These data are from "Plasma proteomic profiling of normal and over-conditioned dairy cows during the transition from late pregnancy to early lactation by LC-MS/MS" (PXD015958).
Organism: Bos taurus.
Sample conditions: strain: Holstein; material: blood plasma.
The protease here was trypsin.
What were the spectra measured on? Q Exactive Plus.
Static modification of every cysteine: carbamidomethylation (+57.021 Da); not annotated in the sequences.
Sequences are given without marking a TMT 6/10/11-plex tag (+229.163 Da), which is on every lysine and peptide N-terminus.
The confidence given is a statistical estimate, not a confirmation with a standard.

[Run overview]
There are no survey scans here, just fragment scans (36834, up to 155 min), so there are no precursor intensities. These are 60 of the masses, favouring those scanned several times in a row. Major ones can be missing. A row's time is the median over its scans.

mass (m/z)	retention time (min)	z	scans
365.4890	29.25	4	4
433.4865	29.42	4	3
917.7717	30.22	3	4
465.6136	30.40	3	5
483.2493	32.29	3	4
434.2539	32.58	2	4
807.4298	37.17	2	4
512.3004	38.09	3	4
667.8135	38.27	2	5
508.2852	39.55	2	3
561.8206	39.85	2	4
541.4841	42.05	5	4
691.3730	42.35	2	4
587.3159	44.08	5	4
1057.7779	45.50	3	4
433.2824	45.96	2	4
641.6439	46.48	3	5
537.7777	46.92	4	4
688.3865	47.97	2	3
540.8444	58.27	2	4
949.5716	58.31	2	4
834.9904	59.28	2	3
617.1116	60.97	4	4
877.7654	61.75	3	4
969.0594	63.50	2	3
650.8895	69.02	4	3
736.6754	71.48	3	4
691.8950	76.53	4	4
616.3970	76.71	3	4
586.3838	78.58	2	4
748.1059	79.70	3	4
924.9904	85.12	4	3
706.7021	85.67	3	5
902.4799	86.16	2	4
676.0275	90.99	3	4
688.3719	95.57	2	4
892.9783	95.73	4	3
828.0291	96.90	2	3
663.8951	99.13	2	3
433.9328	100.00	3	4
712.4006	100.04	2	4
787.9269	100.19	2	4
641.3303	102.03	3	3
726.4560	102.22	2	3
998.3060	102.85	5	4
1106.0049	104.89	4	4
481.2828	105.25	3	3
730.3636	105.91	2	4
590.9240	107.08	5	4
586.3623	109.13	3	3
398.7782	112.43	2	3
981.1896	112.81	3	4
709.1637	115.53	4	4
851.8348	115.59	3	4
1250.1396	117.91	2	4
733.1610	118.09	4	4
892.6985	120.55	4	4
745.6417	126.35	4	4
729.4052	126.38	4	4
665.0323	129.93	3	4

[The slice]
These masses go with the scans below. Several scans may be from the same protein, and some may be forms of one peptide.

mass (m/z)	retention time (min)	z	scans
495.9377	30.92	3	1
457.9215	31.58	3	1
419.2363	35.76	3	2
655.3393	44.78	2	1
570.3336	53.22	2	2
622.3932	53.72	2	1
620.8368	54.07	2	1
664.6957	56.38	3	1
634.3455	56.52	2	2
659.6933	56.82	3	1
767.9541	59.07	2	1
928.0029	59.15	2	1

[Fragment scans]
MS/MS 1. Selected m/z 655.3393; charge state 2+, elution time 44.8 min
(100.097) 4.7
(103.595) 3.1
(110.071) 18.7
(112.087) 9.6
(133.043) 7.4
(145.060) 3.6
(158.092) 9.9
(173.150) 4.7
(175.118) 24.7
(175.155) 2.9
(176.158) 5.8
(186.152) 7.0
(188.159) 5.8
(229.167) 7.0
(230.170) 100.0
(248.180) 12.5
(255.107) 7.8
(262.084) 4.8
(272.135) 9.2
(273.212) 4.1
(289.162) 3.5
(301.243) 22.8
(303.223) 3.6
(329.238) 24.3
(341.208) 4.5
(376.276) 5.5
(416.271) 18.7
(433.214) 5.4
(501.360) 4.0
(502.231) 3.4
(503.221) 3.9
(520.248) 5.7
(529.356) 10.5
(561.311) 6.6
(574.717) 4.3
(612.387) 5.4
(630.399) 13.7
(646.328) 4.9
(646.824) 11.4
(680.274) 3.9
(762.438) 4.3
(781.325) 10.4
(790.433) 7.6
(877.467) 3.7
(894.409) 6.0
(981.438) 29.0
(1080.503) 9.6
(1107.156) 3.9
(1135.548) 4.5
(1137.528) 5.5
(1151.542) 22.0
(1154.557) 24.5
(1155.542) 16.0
Top candidate: VSITCSGRSN 95%
Ions assigned:
- y(4)+, 433.214
- y(5)+, 520.248
- y(6)+, 680.274
- y(7)+, 781.325
- y(8)+, 894.409
- y(9)+, 981.438
- b(1)+, 329.238
- b(2)+, 416.271
- b(3)+, 529.356
- b(4)+, 630.399
- b(5)+, 790.433
- b(6)+, 877.467
- y(5)-H2O+, 502.231
- y(5)-NH3+, 503.221
- b(4)-H2O+, 612.387
- a(1)+, 301.243
- a(3)+, 501.360
- a(5)+, 762.438
- precursor-H2O++, 646.328
- precursor-NH3++, 646.824
- imm R-NH3, 112.087
- imm C(cam), 133.043
- tag ion, 230.170

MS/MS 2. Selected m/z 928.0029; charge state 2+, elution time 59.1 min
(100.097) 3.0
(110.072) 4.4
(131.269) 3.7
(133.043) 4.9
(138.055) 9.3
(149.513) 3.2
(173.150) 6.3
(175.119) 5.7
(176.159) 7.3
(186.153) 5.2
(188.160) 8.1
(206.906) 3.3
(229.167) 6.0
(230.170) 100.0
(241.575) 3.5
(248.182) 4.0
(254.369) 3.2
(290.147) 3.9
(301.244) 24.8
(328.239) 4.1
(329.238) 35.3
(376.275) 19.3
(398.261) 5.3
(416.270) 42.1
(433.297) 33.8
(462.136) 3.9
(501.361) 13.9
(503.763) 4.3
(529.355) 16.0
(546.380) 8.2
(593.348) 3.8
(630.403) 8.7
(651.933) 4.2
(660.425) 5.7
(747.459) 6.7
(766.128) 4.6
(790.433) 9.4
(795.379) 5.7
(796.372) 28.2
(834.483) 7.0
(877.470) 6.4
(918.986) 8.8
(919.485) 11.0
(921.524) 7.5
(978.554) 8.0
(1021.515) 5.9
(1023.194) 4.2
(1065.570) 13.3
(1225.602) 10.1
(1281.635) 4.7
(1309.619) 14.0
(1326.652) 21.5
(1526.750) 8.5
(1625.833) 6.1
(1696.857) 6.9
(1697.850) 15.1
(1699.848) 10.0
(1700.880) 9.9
Top candidate: none found

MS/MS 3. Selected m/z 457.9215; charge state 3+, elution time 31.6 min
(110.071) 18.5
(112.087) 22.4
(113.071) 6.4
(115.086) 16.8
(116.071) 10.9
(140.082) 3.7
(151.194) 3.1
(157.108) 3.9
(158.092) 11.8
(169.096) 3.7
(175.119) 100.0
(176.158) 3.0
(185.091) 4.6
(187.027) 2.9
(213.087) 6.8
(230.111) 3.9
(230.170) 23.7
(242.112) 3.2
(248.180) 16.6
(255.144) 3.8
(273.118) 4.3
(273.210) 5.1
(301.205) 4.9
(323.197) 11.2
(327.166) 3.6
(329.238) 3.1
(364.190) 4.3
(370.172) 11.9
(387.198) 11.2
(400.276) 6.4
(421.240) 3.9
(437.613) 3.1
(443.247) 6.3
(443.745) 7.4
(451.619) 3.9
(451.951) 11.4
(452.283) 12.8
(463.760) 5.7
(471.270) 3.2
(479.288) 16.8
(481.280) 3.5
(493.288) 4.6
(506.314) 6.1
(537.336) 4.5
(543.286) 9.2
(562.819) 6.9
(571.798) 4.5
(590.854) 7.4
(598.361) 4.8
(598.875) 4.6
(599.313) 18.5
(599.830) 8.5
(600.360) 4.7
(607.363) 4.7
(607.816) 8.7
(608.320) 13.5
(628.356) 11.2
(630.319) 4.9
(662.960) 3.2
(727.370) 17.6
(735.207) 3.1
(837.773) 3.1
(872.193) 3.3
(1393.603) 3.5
Top candidate: ATSRPSGVPDR 99%
Ions assigned:
- y(1)+, 175.119
- y(3)+, 387.198
- y(5)+, 543.286
- y(6)+, 630.319
- y(7)+, 727.370
- y(7)++, 364.190
- b(1)+, 301.205
- b(4)++, 323.197
- b(7)++, 443.745
- b(8)++, 493.288
- y(1)-H2O+, 157.108
- y(1)-NH3+, 158.092
- y(2)-NH3+, 273.118
- y(3)-NH3+, 370.172
- b(3)-H2O+, 471.270
- b(4)-NH3+, 628.356
- a(1)+, 273.210
- int(PS), 185.091
- int(PD), 213.087
- int(PSG), 242.112
- imm R-NH3, 112.087
- tag ion, 230.170

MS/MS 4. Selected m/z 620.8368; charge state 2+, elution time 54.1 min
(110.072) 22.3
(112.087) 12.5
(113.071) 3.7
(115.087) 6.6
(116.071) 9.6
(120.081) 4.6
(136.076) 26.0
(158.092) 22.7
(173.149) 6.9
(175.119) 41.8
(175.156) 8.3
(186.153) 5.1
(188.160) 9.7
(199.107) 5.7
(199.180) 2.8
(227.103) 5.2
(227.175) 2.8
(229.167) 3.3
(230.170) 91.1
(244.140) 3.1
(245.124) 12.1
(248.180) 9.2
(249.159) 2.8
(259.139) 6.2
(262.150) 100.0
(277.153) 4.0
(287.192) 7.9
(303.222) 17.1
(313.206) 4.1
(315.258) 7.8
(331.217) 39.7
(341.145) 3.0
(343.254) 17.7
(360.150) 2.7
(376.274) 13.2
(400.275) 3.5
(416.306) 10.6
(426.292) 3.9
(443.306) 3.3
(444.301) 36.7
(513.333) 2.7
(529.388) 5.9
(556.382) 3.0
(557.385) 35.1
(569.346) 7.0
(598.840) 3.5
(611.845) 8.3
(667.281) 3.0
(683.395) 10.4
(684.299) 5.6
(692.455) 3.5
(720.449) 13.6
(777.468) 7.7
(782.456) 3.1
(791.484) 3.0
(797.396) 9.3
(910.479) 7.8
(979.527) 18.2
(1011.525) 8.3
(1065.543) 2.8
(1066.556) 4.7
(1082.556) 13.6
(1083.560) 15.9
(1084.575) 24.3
Top candidate: TIIYGDSSR 55%; else TLIYGSDSR 10%; else TLIYGDSSR 5%; else something else 30%
Ions assigned for the leading candidate:
- y(1)+, 175.119
- y(2)+, 262.150
- y(6)+, 684.299
- b(1)+, 331.217
- b(2)+, 444.301
- b(3)+, 557.385
- b(4)+, 720.449
- b(5)+, 777.468
- b(7)+, 979.527
- b(8)+, 1066.556
- y(1)-NH3+, 158.092
- y(2)-H2O+, 244.140
- y(2)-NH3+, 245.124
- b(2)-H2O+, 426.292
- a(1)+, 303.222
- a(2)+, 416.306
- a(3)+, 529.388
- a(4)+, 692.455
- int(II-CO), 199.180
- int(II), 227.175
- int(IY-CO), 249.159
- int(IY), 277.153
- imm R-NH3, 112.087
- imm Y, 136.076
- tag ion, 230.170

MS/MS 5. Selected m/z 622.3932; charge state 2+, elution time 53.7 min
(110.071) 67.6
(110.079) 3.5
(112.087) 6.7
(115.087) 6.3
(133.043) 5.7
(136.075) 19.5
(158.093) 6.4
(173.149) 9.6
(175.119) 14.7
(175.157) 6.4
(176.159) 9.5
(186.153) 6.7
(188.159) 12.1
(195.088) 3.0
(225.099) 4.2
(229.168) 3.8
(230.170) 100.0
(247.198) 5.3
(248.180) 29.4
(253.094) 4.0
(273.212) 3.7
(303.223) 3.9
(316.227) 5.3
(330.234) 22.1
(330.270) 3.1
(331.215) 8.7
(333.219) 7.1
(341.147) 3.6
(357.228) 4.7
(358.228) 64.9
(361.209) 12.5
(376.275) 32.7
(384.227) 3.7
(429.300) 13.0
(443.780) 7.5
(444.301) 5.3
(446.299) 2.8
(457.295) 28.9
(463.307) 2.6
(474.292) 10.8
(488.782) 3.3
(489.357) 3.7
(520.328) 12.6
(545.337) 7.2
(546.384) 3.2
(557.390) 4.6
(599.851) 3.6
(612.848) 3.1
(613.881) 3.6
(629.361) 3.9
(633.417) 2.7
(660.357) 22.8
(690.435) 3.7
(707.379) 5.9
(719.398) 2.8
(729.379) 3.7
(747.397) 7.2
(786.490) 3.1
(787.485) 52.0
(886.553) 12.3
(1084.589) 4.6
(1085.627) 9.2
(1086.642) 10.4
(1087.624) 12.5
Top candidate: QVPGSGLK 99%
Ions assigned:
- y(1)+, 376.275
- y(2)+, 489.357
- y(3)+, 546.384
- y(4)+, 633.417
- y(5)+, 690.435
- y(6)+, 787.485
- y(7)+, 886.553
- y(7)++, 443.780
- b(1)+, 358.228
- b(2)+, 457.295
- a(1)+, 330.234
- a(2)+, 429.300
- precursor-NH3++, 613.881
- tag ion, 230.170

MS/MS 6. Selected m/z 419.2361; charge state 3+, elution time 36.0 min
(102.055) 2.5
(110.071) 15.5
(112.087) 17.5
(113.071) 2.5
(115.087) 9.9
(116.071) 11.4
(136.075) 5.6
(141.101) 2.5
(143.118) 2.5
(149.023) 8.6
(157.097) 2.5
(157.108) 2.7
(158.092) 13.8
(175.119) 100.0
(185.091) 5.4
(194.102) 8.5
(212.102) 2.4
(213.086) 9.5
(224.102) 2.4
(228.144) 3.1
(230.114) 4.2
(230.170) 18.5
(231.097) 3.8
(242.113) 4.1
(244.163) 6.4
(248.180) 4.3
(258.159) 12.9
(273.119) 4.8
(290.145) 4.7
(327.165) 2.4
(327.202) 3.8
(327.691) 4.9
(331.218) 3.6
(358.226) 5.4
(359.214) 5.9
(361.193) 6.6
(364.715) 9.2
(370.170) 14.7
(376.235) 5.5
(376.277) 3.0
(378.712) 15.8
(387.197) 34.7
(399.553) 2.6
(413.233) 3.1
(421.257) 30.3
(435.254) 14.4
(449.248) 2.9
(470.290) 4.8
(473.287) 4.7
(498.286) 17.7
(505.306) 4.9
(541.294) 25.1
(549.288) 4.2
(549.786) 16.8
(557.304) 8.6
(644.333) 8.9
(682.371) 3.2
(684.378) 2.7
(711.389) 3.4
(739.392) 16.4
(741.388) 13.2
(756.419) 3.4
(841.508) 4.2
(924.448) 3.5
Top candidate: ERPSGIPDR 99%
Ions assigned:
- y(1)+, 175.119
- y(2)+, 290.145
- y(3)+, 387.197
- y(3)++, 194.102
- y(5)+, 557.304
- y(6)+, 644.333
- y(7)+, 741.388
- y(8)++, 449.248
- b(1)+, 359.214
- b(2)++, 258.159
- b(5)+, 756.419
- b(5)++, 378.712
- b(6)++, 435.254
- b(8)++, 541.294
- y(1)-H2O+, 157.108
- y(1)-NH3+, 158.092
- y(2)-NH3+, 273.119
- y(3)-NH3+, 370.170
- b(2)-NH3+, 498.286
- b(4)-NH3+, 682.371
- b(5)-NH3+, 739.392
- a(1)+, 331.218
- precursor-H2O+++, 413.233
- int(PS-CO), 157.097
- int(PS), 185.091
- int(PD), 213.086
- int(PSG-H2O), 224.102
- int(PSG), 242.113
- imm E, 102.055
- imm R-NH3, 112.087
- tag ion, 230.170

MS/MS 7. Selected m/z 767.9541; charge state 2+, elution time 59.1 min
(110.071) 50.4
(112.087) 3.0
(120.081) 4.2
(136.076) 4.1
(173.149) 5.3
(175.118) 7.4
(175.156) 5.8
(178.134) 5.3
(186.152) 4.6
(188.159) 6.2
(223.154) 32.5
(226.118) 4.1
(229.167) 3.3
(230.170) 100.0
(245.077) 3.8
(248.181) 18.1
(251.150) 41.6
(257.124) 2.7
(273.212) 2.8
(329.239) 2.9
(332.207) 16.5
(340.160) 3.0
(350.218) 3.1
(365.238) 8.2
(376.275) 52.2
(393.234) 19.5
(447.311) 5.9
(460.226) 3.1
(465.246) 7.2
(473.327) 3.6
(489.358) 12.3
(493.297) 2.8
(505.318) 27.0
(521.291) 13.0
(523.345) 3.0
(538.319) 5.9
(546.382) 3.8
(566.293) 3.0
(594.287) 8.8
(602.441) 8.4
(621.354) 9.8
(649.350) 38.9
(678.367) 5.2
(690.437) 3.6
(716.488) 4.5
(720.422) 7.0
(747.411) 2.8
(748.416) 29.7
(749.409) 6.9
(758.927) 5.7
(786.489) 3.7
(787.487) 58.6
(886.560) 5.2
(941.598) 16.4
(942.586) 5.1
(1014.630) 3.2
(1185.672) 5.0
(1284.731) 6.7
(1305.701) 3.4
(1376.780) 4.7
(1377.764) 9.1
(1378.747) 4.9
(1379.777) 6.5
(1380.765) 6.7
Compared with scan 5, this peptide measures about 291.12 Da heavier. The peaks in common include scan 5's y(1)+, y(2)+, y(3)+, y(5)+, y(6)+ and y(7)+. Shifted by that mass: that scan's b(1)+ to 649.350 (b(3)+ here), b(2)+ to 748.416 (b(4)+ here).
Top candidate: YQQVPGSGLK 99%
Ions assigned:
- y(1)+, 376.275
- y(2)+, 489.358
- y(3)+, 546.382
- y(5)+, 690.437
- y(6)+, 787.487
- y(7)+, 886.560
- b(1)+, 393.234
- b(2)+, 521.291
- b(3)+, 649.350
- b(4)+, 748.416
- a(1)+, 365.238
- a(2)+, 493.297
- a(3)+, 621.354
- a(4)+, 720.422
- imm Y, 136.076
- tag ion, 230.170

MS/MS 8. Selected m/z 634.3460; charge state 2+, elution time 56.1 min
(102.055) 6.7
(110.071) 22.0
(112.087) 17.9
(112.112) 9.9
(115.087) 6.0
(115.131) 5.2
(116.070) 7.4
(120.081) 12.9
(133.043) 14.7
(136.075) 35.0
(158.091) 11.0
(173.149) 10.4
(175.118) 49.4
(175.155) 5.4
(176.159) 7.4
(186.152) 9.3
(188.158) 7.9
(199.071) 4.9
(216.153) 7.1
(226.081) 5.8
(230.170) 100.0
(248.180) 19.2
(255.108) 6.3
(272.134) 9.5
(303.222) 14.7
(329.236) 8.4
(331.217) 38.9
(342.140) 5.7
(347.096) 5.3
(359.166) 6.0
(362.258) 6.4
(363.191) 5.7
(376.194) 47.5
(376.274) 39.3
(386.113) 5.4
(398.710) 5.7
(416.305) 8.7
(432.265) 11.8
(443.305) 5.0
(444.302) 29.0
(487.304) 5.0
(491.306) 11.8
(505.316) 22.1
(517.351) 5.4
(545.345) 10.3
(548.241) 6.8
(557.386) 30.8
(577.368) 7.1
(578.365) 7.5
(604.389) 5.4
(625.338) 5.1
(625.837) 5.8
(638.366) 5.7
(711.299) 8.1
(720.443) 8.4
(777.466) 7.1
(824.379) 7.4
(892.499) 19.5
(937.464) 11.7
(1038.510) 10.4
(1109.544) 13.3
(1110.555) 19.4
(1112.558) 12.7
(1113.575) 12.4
Top candidate: TIIYGDSNR 65%; else TIIYGSDNR 10%; else something else 25%
Two adjacent residues could be the other way round.
Ions assigned for the leading candidate:
- y(1)+, 175.118
- y(3)+, 376.194
- y(5)+, 548.241
- y(6)+, 711.299
- y(7)+, 824.379
- y(8)+, 937.464
- b(1)+, 331.217
- b(2)+, 444.302
- b(3)+, 557.386
- b(4)+, 720.443
- b(5)+, 777.466
- b(6)+, 892.499
- y(1)-NH3+, 158.091
- y(2)-NH3+, 272.134
- y(3)-NH3+, 359.166
- a(1)+, 303.222
- a(2)+, 416.305
- precursor-H2O++, 625.338
- precursor-NH3++, 625.837
- imm R-NH3, 112.087
- imm Y, 136.075
- tag ion, 230.170

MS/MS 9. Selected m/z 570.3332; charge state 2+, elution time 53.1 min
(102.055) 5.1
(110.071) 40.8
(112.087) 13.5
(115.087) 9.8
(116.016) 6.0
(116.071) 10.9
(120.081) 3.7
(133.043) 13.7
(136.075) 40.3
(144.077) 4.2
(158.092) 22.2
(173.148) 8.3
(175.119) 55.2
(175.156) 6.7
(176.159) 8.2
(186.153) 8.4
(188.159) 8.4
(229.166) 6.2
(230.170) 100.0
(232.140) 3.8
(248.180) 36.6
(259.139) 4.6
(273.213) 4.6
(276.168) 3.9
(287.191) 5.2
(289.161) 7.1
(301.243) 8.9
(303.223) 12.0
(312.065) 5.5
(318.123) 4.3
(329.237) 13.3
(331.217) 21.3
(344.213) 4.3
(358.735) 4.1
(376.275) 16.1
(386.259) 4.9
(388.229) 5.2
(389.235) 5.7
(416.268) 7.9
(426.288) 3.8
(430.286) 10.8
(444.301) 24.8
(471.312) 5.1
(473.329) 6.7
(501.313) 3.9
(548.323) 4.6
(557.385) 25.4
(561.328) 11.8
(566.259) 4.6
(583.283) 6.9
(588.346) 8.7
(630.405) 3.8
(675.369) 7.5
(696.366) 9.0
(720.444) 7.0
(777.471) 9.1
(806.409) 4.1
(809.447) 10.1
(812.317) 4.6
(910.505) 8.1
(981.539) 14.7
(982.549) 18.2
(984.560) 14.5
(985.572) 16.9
Top candidate: TIIYASSR 60%; else something else 40%
Ions assigned:
- y(1)+, 175.119
- y(5)+, 583.283
- y(6)+, 696.366
- y(7)+, 809.447
- b(1)+, 331.217
- b(2)+, 444.301
- b(3)+, 557.385
- b(4)+, 720.444
- y(1)-NH3+, 158.092
- y(5)-NH3+, 566.259
- b(2)-H2O+, 426.288
- a(1)+, 303.223
- precursor-H2O++, 561.328
- imm R-NH3, 112.087
- imm Y, 136.075
- tag ion, 230.170

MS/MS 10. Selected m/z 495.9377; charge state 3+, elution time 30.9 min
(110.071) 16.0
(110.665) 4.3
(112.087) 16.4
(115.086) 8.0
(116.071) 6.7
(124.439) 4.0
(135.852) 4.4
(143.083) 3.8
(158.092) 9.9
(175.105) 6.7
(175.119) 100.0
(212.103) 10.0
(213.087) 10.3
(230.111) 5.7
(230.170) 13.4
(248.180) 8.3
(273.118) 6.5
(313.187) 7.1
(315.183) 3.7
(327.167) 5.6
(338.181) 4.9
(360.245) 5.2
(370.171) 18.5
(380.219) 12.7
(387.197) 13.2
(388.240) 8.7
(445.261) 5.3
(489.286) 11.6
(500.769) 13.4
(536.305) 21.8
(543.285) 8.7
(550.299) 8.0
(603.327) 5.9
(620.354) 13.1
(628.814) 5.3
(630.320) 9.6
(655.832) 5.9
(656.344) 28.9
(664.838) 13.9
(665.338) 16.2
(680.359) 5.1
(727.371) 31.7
Top candidate: GTTNRPSGVPDR 99%
Ions assigned:
- y(1)+, 175.119
- y(3)+, 387.197
- y(5)+, 543.285
- y(6)+, 630.320
- y(7)+, 727.371
- b(2)+, 388.240
- b(3)+, 489.286
- b(4)+, 603.327
- b(5)++, 380.219
- b(8)++, 500.769
- b(9)++, 550.299
- b(11)++, 656.344
- y(1)-NH3+, 158.092
- y(2)-NH3+, 273.118
- y(3)-NH3+, 370.171
- a(2)+, 360.245
- int(PD), 213.087
- imm R-NH3, 112.087
- tag ion, 230.170

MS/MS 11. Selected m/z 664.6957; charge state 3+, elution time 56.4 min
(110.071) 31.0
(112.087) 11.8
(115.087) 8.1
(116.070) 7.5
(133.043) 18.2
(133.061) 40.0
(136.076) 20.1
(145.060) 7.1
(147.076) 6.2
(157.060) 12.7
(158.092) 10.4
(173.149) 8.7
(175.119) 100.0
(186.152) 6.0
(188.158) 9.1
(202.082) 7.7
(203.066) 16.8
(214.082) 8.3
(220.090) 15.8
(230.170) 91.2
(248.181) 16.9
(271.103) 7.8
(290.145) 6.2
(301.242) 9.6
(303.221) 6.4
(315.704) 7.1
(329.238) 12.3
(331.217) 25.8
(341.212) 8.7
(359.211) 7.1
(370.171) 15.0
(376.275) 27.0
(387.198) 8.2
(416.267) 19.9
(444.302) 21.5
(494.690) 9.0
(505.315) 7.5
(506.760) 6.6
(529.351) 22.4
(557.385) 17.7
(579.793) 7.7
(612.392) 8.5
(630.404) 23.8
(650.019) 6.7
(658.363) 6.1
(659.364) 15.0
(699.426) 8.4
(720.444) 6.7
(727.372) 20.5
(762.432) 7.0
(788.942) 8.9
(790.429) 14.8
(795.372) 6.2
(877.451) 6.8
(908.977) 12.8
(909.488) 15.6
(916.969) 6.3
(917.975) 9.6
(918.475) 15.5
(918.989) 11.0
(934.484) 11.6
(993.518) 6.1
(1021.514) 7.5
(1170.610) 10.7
Top candidate: unassigned

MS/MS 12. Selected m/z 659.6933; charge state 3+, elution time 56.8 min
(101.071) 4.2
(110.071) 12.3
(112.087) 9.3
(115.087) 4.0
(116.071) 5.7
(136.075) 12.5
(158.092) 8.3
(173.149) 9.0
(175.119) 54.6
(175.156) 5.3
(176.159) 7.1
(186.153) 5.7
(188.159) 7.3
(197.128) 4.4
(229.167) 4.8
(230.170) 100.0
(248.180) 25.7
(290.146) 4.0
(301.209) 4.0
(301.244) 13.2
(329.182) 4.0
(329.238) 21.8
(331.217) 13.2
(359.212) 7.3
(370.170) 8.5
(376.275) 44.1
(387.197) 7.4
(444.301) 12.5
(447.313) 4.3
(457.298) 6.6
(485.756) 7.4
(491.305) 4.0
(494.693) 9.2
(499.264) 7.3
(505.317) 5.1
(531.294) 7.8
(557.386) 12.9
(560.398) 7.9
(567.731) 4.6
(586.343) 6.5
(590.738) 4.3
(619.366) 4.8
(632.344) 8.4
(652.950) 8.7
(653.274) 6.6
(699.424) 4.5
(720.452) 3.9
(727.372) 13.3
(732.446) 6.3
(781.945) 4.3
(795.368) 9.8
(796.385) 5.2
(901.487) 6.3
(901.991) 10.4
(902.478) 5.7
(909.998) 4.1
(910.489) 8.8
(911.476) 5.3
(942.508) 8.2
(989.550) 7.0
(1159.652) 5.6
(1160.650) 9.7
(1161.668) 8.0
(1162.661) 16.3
Top candidate: TIIYGTTNRPSGVPDR as its M+1 isotope 55%; else TIIYGTTN[Deamidated]RPSGVPDR 25%; else something else 20%
The 1 Da shift has two readings: isotope or deamidation.
Ions assigned for the leading candidate:
- y(1)+, 175.119
- y(2)+, 290.146
- y(3)+, 387.197
- y(7)+, 727.372
- y(9)++, 499.264
- b(1)+, 331.217
- b(2)+, 444.301
- b(3)+, 557.386
- b(4)+, 720.452
- b(15)++, 901.487
- y(1)-NH3+, 158.092
- y(3)-NH3+, 370.170
- imm R-NH3, 112.087
- imm Y, 136.075
- tag ion, 230.170
- b(15)++ 13C, 901.991

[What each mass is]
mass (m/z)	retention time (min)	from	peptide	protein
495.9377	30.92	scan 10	GTTNRPSGVPDR	a variant or close relative of IGL@
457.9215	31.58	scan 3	ATSRPSGVPDR	a variant or close relative of IGL@
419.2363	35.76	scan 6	ERPSGIPDR	a variant or close relative of IGL@
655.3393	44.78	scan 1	VSITCSGRSN	a variant or close relative of IGL@
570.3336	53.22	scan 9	TIIYASSR (uncertain)	a variant or close relative of IGL@, if the peptide is right
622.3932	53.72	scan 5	QVPGSGLK	a variant or close relative of IGL@
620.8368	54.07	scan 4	TIIYGDSSR (uncertain)	a variant or close relative of IGL@, if the peptide is right
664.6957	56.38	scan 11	unknown	-
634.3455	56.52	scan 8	TIIYGDSNR (uncertain)	-
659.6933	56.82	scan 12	TIIYGTTNRPSGVPDR as its M+1 isotope (uncertain)	a variant or close relative of IGL@, if the peptide is right
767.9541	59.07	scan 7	YQQVPGSGLK	a variant or close relative of IGL@
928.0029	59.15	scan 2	unknown	-

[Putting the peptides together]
- Scans 1, 3, 5, 6, 7 and 10: 6 peptides of Immunoglobulin light chain, lambda gene cluster (IGL@, Q1RMN8) or of its close relatives. Scans 4, 9 and 12 may belong here too.